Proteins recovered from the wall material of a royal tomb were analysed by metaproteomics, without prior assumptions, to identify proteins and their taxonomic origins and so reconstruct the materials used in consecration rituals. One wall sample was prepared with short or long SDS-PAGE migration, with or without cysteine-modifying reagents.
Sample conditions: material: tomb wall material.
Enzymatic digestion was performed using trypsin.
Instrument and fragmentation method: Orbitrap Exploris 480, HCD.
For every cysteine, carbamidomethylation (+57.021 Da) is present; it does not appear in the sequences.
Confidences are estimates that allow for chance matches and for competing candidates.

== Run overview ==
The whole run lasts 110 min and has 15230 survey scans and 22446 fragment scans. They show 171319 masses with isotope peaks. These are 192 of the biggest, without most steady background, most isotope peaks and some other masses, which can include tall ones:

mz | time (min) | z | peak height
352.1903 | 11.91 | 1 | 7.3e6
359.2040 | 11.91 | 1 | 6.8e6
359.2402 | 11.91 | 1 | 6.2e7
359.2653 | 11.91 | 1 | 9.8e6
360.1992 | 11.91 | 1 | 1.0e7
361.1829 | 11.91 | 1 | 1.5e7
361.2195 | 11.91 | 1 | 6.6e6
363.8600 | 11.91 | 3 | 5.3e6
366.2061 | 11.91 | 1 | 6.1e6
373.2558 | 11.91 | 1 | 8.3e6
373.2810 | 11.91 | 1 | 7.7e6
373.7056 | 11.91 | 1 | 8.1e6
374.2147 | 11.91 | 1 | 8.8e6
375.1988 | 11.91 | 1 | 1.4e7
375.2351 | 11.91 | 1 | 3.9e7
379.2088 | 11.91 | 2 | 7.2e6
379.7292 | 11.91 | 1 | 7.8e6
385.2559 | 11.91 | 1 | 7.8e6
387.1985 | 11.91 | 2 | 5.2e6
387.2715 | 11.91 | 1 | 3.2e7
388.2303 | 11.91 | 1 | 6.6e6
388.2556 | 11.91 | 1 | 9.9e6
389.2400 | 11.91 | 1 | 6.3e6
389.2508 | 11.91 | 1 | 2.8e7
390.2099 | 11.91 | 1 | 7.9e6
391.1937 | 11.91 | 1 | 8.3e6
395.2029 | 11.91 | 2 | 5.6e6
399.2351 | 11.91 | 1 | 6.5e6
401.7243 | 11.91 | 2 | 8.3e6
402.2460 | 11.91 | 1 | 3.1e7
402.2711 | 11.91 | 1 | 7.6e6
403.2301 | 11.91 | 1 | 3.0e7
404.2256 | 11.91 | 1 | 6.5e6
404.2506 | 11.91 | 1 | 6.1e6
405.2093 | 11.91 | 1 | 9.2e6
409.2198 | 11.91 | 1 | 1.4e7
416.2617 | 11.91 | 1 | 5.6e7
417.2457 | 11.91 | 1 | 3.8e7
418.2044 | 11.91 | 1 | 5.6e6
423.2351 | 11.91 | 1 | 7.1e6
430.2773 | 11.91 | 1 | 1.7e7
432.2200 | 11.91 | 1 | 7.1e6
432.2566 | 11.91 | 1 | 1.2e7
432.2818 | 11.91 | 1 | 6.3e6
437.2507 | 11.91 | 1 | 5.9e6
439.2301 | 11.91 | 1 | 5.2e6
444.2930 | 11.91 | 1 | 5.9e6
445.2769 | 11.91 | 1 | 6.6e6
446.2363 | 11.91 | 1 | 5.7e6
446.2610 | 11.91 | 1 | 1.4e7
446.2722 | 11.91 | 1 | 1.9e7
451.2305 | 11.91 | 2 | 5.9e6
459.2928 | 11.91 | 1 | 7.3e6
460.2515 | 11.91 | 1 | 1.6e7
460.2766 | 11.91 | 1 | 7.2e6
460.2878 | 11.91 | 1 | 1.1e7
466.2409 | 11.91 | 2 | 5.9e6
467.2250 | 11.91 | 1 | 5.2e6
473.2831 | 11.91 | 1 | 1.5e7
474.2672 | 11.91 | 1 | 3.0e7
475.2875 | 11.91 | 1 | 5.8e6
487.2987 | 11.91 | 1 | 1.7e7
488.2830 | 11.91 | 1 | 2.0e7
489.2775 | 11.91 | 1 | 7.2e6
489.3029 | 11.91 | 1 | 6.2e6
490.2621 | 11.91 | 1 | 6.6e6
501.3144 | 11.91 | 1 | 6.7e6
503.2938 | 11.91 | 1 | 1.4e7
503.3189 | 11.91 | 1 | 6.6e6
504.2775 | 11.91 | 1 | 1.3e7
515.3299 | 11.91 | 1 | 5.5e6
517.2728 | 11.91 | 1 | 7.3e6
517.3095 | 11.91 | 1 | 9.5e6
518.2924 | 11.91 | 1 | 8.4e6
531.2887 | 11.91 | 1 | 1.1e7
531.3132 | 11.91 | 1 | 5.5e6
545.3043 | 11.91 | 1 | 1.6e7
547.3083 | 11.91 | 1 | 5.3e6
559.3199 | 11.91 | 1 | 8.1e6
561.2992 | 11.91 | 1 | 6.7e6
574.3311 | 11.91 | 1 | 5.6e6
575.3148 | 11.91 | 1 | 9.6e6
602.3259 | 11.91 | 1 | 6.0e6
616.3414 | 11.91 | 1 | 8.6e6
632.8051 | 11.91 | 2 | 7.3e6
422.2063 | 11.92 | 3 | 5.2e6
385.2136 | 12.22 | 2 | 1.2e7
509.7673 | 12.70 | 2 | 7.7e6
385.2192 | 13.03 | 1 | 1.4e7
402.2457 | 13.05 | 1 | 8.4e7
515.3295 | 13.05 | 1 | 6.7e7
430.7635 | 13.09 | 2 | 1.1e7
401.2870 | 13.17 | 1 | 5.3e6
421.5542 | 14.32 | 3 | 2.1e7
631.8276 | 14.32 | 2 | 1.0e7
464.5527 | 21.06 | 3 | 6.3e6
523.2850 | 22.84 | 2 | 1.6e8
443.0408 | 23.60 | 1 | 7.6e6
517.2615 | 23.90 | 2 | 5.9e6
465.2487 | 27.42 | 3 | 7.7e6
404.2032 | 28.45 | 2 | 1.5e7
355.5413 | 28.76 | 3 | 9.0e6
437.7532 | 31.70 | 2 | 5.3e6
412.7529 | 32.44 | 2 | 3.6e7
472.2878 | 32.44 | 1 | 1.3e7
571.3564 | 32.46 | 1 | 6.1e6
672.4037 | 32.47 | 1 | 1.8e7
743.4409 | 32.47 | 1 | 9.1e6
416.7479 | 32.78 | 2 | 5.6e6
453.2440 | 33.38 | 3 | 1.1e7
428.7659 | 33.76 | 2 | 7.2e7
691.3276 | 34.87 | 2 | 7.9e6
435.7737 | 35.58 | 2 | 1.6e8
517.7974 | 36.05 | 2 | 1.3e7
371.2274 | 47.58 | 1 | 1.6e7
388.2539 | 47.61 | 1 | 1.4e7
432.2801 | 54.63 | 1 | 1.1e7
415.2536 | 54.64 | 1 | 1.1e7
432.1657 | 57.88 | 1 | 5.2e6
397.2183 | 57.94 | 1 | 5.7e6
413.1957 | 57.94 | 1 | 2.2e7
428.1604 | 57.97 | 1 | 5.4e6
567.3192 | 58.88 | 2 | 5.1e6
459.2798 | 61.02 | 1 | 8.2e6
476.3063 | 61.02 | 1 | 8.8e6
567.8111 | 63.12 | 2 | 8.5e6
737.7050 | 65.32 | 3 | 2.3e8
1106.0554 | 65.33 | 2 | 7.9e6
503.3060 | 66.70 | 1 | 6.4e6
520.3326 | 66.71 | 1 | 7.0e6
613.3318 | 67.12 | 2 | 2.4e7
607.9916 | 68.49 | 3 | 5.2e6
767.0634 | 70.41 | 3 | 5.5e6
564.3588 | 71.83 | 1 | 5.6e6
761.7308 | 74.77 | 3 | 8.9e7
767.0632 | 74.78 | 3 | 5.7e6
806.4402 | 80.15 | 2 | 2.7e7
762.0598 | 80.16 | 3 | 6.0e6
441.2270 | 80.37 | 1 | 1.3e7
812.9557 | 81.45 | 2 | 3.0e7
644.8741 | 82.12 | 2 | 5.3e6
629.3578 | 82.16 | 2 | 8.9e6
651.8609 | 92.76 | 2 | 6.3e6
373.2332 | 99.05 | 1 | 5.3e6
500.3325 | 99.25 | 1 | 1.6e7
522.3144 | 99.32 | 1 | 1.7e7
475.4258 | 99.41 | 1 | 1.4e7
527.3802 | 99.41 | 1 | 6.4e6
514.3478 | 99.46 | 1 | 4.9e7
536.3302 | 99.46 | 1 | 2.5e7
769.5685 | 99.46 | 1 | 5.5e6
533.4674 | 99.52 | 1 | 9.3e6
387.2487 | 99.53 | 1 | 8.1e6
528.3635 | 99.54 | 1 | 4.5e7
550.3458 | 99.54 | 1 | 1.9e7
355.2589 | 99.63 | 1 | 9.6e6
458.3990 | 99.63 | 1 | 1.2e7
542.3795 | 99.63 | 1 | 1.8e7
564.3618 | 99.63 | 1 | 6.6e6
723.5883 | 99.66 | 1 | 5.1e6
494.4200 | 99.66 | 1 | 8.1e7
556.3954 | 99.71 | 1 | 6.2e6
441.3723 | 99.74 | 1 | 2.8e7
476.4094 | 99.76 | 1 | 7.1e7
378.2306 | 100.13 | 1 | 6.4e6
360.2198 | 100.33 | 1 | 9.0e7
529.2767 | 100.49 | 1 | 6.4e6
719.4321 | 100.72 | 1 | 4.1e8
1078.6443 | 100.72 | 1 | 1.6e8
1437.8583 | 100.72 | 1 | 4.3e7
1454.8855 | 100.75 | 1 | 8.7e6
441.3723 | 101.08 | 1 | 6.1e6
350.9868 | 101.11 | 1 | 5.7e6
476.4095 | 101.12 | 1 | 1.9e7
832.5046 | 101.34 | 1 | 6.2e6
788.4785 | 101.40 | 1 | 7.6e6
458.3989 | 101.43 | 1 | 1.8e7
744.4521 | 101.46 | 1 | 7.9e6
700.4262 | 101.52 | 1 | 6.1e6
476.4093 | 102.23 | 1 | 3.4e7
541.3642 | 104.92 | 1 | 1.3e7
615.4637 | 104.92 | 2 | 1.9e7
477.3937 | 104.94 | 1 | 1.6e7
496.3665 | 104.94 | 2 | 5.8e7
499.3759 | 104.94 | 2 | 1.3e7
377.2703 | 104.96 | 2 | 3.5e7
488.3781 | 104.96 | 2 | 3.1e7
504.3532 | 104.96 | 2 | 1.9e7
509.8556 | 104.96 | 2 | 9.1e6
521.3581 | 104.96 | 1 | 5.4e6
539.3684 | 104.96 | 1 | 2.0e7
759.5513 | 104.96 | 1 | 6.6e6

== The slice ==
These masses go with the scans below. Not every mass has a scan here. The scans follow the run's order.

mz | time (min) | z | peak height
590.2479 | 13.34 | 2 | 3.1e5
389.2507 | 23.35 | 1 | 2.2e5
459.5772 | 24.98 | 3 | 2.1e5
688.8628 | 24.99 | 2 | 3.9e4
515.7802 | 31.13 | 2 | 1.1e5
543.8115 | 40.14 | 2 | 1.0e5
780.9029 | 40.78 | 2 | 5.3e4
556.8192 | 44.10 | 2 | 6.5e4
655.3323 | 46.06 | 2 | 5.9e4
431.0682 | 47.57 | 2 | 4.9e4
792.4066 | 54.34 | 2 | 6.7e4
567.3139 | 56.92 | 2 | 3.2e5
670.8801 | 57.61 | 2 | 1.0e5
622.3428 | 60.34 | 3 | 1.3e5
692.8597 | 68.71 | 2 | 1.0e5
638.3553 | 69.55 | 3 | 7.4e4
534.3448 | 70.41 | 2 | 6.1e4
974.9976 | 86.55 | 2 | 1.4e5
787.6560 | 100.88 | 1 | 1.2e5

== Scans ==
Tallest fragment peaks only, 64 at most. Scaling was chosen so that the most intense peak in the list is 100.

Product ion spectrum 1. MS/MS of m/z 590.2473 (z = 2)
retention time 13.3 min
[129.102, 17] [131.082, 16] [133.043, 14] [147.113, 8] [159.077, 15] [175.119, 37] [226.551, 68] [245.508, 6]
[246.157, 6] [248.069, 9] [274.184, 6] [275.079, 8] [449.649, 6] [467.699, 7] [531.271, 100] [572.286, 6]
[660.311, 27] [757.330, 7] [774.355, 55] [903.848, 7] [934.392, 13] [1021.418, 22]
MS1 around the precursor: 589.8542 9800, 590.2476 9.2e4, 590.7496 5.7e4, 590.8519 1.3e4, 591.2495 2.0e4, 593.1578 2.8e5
Peptide call: ASSCNEPCVR
ID confidence: near certain, 99%
Could also be: none
Annotation: 175.119 = y1 +R, 274.184 = y2 +V, 531.271 = y4 +PC, 660.311 = y5 +E, 774.355 = y6 +N, 934.392 = y7 +C, 467.699 = y7++, 1021.418 = y8 +S, 159.077 = b2 +AS, 757.330 = y6-NH3, 131.082 = a2, 248.069 = internal SC, 275.079 = internal CN, 133.043 = immonium C(cam)

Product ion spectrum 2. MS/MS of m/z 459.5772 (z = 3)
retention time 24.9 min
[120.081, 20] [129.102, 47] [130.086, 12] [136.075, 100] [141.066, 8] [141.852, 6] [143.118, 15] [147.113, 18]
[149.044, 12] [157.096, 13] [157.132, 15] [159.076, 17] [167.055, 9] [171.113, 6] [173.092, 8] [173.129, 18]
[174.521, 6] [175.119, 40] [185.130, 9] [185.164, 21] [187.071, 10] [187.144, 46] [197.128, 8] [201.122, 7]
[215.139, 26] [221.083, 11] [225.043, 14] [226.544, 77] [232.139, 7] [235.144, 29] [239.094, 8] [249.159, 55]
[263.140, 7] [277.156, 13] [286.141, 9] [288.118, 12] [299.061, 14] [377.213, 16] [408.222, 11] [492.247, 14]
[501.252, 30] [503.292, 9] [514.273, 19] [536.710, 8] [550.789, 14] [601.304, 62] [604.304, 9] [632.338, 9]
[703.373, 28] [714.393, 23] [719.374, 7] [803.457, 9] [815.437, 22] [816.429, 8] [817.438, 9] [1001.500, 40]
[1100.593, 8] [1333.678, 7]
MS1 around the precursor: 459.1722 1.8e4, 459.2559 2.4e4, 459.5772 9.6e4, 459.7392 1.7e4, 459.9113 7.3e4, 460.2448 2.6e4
Peptide call: IYVGETISHTTR
ID confidence: near certain, 99%
Could also be: none
Annotation: 175.119 = y1 +R, 377.213 = y3 +TT, 514.273 = y4 +H, 601.304 = y5 +S, 714.393 = y6 +I, 815.437 = y7 +T, 408.222 = y7++, 1001.500 = y9 +GE, 501.252 = y9++, 550.789 = y10++ +V, 277.156 = b2 +IY, 492.247 = y9-H2O++, 249.159 = a2, 129.102 = internal VG-CO, 157.096 = internal VG, 159.076 = internal GE-CO, 173.129 = internal IS-CO, 187.071 = internal GE, 187.144 = internal TI-CO, 197.128 = internal TI-H2O, 201.122 = internal IS, 215.139 = internal TI, 235.144 = internal YV-CO, 263.140 = internal YV, 286.141 = internal VGE, 288.118 = internal GET, 136.075 = immonium Y

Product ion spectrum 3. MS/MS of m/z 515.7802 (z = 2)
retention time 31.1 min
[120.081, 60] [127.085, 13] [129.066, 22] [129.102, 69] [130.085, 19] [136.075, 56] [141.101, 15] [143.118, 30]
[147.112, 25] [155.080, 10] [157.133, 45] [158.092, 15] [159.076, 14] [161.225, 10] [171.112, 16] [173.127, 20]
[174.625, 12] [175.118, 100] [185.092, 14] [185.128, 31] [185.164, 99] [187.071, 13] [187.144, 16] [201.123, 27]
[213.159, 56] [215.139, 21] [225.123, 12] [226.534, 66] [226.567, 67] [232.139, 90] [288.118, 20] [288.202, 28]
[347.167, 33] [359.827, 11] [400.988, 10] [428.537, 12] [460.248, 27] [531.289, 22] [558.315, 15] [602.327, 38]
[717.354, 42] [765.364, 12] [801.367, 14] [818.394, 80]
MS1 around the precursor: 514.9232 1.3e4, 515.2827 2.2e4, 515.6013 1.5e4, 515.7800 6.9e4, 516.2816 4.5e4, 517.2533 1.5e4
Peptide call: VLTDAAIN[+0.9840]GR
ID confidence: near certain, 99%
Could also be: none
Annotation: 175.118 = y1 +R, 232.139 = y2 +G, 347.167 = y3 +N[+0.9840], 460.248 = y4 +I, 531.289 = y5 +A, 602.327 = y6 +A, 717.354 = y7 +D, 818.394 = y8 +T, 213.159 = b2 +VL, 158.092 = y1-NH3, 801.367 = y8-NH3, 185.164 = a2, 157.133 = internal AI-CO, 159.076 = internal DA-CO, 185.128 = internal AI, 187.071 = internal DA, 187.144 = internal LT-CO, 215.139 = internal LT, 288.118 = internal TDA

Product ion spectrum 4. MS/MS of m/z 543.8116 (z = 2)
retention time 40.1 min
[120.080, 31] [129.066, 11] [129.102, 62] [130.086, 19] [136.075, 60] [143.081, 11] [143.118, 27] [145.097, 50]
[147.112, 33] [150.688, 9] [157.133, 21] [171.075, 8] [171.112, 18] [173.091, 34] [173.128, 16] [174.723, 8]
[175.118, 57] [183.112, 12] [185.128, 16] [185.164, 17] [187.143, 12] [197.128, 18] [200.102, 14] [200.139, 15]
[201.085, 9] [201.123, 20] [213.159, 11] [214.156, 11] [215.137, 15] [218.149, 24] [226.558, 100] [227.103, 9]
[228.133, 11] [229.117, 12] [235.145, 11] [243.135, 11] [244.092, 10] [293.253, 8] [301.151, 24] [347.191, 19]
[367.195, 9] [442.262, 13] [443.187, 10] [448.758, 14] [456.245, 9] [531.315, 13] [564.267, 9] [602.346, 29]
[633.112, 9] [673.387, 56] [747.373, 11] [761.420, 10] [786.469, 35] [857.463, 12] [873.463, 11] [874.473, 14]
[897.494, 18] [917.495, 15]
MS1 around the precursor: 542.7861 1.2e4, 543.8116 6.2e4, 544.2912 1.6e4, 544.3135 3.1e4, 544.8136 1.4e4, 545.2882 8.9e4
Peptide call: TAQLAAALEAK
ID confidence: near certain, 99%
Could also be: none
Annotation: 147.112 = y1 +K, 218.149 = y2 +A, 347.191 = y3 +E, 531.315 = y5 +AL, 602.346 = y6 +A, 673.387 = y7 +A, 786.469 = y8 +L, 173.091 = b2 +TA, 301.151 = b3 +Q, 129.102 = y1-H2O, 130.086 = y1-NH3, 200.139 = y2-H2O, 201.123 = y2-NH3, 442.262 = y4-H2O, 897.494 = y9-NH3, 448.758 = y9-H2O++, 145.097 = a2

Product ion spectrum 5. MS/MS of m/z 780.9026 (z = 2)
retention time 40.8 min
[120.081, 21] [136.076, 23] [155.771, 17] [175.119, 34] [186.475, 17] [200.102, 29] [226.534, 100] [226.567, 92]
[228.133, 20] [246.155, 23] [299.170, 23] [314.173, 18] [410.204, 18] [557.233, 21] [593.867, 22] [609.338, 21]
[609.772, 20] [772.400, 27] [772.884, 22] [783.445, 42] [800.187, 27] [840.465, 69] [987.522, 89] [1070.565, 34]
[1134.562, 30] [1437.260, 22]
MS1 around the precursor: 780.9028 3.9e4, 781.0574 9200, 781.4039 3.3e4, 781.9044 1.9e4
Peptide call: QAVQM[+15.9949]FGPAQAAVAR
ID confidence: near certain, 99%
Could also be: none
Annotation: 175.119 = y1 +R, 246.155 = y2 +A, 783.445 = y8, 840.465 = y9 +G, 987.522 = y10 +F, 1134.562 = y11 +M[+15.9949], 200.102 = b2 +QA, 299.170 = b3 +V, 1070.565 = y11-CH4SO, 410.204 = b4-NH3, 557.233 = b5-NH3, 228.133 = internal VQ, 120.081 = immonium F

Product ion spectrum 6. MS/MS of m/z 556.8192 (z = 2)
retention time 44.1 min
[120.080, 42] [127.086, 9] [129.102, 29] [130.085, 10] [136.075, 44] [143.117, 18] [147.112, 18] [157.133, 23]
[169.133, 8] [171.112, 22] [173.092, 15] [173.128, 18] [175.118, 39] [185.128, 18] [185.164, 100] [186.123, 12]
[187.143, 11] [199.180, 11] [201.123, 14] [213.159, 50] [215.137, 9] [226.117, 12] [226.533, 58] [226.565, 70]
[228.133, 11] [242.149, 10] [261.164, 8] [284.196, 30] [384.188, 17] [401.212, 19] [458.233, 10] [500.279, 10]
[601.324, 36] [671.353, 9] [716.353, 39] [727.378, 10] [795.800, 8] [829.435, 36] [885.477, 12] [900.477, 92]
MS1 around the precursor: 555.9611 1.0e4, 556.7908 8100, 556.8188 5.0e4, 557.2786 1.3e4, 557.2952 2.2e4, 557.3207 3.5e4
Peptide call: VIAIDTVPER
ID confidence: near certain, 99%
Could also be: none
Annotation: 175.118 = y1 +R, 401.212 = y3 +PE, 500.279 = y4 +V, 601.324 = y5 +T, 716.353 = y6 +D, 829.435 = y7 +I, 900.477 = y8 +A, 213.159 = b2 +VI, 284.196 = b3 +A, 384.188 = y3-NH3, 185.164 = a2, 157.133 = internal IA-CO, 173.128 = internal TV-CO, 185.128 = internal IA, 201.123 = internal TV

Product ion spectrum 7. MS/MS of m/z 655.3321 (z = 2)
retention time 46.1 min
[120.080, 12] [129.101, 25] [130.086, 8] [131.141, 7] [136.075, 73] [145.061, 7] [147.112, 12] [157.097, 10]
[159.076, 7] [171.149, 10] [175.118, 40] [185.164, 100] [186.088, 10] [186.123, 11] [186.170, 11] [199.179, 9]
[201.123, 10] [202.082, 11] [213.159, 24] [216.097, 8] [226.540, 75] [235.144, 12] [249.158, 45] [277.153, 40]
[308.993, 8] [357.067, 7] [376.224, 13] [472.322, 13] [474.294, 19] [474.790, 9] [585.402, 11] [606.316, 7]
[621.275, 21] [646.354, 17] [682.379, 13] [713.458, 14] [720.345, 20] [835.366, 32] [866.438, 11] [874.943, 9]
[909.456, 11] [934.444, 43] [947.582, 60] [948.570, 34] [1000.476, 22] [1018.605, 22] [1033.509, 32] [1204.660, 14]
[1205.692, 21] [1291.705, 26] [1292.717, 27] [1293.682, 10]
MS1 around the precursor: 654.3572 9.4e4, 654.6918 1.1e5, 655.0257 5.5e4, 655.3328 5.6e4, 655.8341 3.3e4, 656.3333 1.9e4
Peptide call: IYVVDVGTQCR
ID confidence: near certain, 99%
Could also be: none
Annotation: 175.118 = y1 +R, 621.275 = y5, 720.345 = y6 +V, 835.366 = y7 +D, 934.444 = y8 +V, 1033.509 = y9 +V, 277.153 = b2 +IY, 376.224 = b3 +V, 249.158 = a2, 136.075 = immonium Y

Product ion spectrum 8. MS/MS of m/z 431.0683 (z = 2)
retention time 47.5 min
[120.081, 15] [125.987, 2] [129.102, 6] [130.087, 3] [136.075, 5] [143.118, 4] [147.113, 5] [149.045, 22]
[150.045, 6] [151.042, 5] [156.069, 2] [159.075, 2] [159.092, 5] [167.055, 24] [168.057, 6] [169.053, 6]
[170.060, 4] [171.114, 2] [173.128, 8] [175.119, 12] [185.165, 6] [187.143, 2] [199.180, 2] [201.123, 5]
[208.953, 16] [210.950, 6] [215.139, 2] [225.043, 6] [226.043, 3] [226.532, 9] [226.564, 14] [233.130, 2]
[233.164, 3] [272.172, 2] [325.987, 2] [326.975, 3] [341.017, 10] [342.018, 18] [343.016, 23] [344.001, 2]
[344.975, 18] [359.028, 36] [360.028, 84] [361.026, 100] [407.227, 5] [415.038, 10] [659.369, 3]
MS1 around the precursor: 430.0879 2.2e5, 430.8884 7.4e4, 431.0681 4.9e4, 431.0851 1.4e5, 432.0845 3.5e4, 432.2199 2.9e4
Peptide call: no reliable match

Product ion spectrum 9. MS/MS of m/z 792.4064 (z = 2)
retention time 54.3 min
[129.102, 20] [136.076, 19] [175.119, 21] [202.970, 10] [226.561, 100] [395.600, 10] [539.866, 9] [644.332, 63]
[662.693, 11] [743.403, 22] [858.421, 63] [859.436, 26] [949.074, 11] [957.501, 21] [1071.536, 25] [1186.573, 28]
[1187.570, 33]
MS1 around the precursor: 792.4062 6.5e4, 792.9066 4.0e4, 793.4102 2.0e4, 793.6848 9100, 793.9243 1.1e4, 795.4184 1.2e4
Peptide call: AGVGLDNVDVPAATER
ID confidence: very likely, 90%
Could also be: none
Annotation: 175.119 = y1 +R, 644.332 = y6, 743.403 = y7 +V, 858.421 = y8 +D, 957.501 = y9 +V, 1071.536 = y10 +N, 1186.573 = y11 +D, 1187.570 = y11 isotope

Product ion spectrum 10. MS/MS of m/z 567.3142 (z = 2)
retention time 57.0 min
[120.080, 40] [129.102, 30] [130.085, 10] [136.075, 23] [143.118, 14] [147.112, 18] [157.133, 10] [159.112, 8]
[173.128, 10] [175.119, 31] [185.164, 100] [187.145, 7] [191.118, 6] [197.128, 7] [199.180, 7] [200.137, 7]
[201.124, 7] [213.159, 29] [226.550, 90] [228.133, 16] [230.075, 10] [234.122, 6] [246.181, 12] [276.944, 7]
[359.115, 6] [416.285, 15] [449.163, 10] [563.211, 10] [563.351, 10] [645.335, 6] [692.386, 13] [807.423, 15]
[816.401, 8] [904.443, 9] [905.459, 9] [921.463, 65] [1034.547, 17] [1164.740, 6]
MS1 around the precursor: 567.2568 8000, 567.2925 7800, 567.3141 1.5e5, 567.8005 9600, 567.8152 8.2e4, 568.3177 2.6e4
Peptide call: VLNDEFGIVK
ID confidence: near certain, 99%
Could also be: none
Annotation: 147.112 = y1 +K, 246.181 = y2 +V, 416.285 = y4 +GI, 563.351 = y5 +F, 692.386 = y6 +E, 807.423 = y7 +D, 921.463 = y8 +N, 1034.547 = y9 +L, 213.159 = b2 +VL, 129.102 = y1-H2O, 130.085 = y1-NH3, 904.443 = y8-NH3, 185.164 = a2, 200.137 = internal LN-CO, 228.133 = internal LN, 230.075 = internal ND, 359.115 = internal NDE, 449.163 = internal DEFG, 120.080 = immonium F

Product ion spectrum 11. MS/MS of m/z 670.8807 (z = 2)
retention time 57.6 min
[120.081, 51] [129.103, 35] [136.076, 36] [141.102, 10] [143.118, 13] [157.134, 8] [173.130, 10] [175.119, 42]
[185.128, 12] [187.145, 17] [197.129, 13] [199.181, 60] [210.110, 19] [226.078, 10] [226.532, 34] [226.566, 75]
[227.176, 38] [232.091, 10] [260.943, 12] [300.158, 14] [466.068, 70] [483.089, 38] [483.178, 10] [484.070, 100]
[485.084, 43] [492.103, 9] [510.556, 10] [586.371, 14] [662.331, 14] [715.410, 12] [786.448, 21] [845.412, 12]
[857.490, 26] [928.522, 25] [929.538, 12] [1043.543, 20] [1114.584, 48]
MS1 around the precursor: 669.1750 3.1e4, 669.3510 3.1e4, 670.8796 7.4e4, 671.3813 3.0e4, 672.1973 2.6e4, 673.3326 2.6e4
Peptide call: IIADAAAEGLIQR
ID confidence: near certain, 99%
Could also be: none
Annotation: 175.119 = y1 +R, 586.371 = y5, 715.410 = y6 +E, 786.448 = y7 +A, 857.490 = y8 +A, 928.522 = y9 +A, 1043.543 = y10 +D, 1114.584 = y11 +A, 227.176 = b2 +II, 199.181 = a2, 300.158 = internal IAD

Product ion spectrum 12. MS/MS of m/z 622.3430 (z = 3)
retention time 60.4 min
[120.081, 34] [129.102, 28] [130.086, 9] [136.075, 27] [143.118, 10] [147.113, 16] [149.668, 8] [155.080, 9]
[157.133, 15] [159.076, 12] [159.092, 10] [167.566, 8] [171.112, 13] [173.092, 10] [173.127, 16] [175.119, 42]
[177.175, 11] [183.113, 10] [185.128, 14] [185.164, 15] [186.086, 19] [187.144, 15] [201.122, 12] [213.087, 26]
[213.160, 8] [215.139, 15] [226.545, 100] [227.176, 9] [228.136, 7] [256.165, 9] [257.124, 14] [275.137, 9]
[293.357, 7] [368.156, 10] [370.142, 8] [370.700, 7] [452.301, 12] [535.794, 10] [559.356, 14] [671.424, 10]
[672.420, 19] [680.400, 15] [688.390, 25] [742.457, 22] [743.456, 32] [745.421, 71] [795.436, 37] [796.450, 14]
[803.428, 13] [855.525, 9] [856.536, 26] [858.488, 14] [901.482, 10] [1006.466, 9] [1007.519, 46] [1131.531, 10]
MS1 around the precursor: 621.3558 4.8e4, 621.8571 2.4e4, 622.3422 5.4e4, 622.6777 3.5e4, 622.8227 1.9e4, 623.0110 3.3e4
Peptide call: RPVVIDDPDLGETIAVR
ID confidence: near certain, 99%
Could also be: none
Annotation: 175.119 = y1 +R, 559.356 = y5, 688.390 = y6 +E, 745.421 = y7 +G, 858.488 = y8 +L, 535.794 = y10++ +PD, 452.301 = b4, 680.400 = b6 +ID, 795.436 = b7 +D, 1007.519 = b9 +PD

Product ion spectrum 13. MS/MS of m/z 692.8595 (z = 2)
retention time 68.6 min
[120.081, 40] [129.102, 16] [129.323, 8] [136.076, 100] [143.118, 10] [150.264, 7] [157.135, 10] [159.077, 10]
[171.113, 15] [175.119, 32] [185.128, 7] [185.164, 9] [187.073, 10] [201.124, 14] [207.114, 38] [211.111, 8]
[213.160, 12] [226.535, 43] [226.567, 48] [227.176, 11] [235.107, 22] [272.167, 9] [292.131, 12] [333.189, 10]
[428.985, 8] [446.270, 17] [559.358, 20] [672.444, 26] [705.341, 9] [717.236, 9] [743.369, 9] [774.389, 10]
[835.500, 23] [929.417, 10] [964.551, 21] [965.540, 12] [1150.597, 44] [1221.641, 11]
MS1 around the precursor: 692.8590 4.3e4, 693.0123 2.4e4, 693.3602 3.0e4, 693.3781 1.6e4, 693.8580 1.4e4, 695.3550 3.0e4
Peptide call: YAGEEYLILSAR
ID confidence: near certain, 99%
Could also be: none
Annotation: 175.119 = y1 +R, 333.189 = y3 +SA, 446.270 = y4 +L, 559.358 = y5 +I, 672.444 = y6 +L, 835.500 = y7 +Y, 964.551 = y8 +E, 1150.597 = y10 +GE, 1221.641 = y11 +A, 235.107 = b2 +YA, 292.131 = b3 +G, 207.114 = a2, 159.077 = internal SA, 187.073 = internal GE, 201.124 = internal LS, 227.176 = internal LI, 136.076 = immonium Y

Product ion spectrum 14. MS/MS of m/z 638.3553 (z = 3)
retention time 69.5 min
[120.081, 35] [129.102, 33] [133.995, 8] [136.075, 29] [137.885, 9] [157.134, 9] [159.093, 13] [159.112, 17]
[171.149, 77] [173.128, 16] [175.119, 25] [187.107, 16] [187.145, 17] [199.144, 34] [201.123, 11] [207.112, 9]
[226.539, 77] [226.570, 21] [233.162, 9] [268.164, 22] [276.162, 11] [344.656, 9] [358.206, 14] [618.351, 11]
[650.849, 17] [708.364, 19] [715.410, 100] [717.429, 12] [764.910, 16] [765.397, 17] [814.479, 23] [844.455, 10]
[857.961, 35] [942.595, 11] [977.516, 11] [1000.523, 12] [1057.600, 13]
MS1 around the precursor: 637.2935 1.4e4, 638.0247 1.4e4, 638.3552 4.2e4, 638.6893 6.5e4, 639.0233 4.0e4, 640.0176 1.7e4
Peptide call: VVSVLN[+0.9840]GWDKVPGATITR
ID confidence: near certain, 98%
Could also be: none
Annotation: 175.119 = y1 +R, 618.351 = y6, 715.410 = y7 +P, 358.206 = y7++, 814.479 = y8 +V, 1057.600 = y10 +DK, 650.849 = y12++ +GW, 708.364 = y13++ +N[+0.9840], 764.910 = y14++ +L, 857.961 = y16++ +SV, 199.144 = b2 +VV, 268.164 = b3-H2O, 171.149 = a2, 159.112 = internal VS-CO, 187.107 = internal VS, 159.093 = immonium W

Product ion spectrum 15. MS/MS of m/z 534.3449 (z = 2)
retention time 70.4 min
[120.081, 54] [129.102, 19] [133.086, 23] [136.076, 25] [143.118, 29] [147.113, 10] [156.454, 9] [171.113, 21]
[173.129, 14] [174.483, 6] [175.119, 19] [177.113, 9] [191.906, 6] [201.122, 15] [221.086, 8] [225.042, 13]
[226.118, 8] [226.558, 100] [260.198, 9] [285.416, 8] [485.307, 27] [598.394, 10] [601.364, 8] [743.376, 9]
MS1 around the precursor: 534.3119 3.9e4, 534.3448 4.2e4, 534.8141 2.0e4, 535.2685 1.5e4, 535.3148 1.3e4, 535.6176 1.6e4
Peptide call: AVSLVLPQLK
ID confidence: very likely, 90%
Could also be: none
Annotation: 147.113 = y1 +K, 260.198 = y2 +L, 485.307 = y4 +PQ, 598.394 = y5 +L, 171.113 = b2 +AV, 129.102 = y1-H2O, 143.118 = a2

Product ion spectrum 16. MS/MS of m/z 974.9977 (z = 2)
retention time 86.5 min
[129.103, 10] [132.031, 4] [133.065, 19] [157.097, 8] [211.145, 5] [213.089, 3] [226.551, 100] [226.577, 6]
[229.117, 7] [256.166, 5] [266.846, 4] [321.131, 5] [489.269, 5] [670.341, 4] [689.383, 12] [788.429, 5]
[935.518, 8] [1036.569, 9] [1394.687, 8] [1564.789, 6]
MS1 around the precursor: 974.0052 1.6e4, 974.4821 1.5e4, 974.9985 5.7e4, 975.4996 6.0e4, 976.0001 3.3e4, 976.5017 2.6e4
Peptide call: GVVEGLDNETFVSLAEAAK
ID confidence: near certain, 99%
Could also be: none
Annotation: 489.269 = y5, 689.383 = y7 +SL, 935.518 = y9 +FV, 1036.569 = y10 +T, 1394.687 = y13 +DNE, 1564.789 = y15 +GL, 157.097 = b2 +GV, 256.166 = b3 +V, 670.341 = b7, 129.103 = a2

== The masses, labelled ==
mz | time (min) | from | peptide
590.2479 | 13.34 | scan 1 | ASSCNEPCVR
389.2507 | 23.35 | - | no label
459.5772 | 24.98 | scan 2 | IYVGETISHTTR
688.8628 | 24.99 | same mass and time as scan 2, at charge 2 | IYVGETISHTTR
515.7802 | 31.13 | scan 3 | VLTDAAIN[+0.9840]GR
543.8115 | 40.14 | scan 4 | TAQLAAALEAK
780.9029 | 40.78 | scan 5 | QAVQM[+15.9949]FGPAQAAVAR
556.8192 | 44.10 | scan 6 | VIAIDTVPER
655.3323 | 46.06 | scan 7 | IYVVDVGTQCR
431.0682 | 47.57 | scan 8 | no label
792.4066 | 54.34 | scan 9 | AGVGLDNVDVPAATER
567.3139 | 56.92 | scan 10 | VLNDEFGIVK
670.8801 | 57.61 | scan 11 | IIADAAAEGLIQR
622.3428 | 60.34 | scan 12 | RPVVIDDPDLGETIAVR
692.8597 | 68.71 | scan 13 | YAGEEYLILSAR
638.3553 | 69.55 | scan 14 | VVSVLN[+0.9840]GWDKVPGATITR
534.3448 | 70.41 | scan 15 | AVSLVLPQLK
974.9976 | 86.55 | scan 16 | GVVEGLDNETFVSLAEAAK
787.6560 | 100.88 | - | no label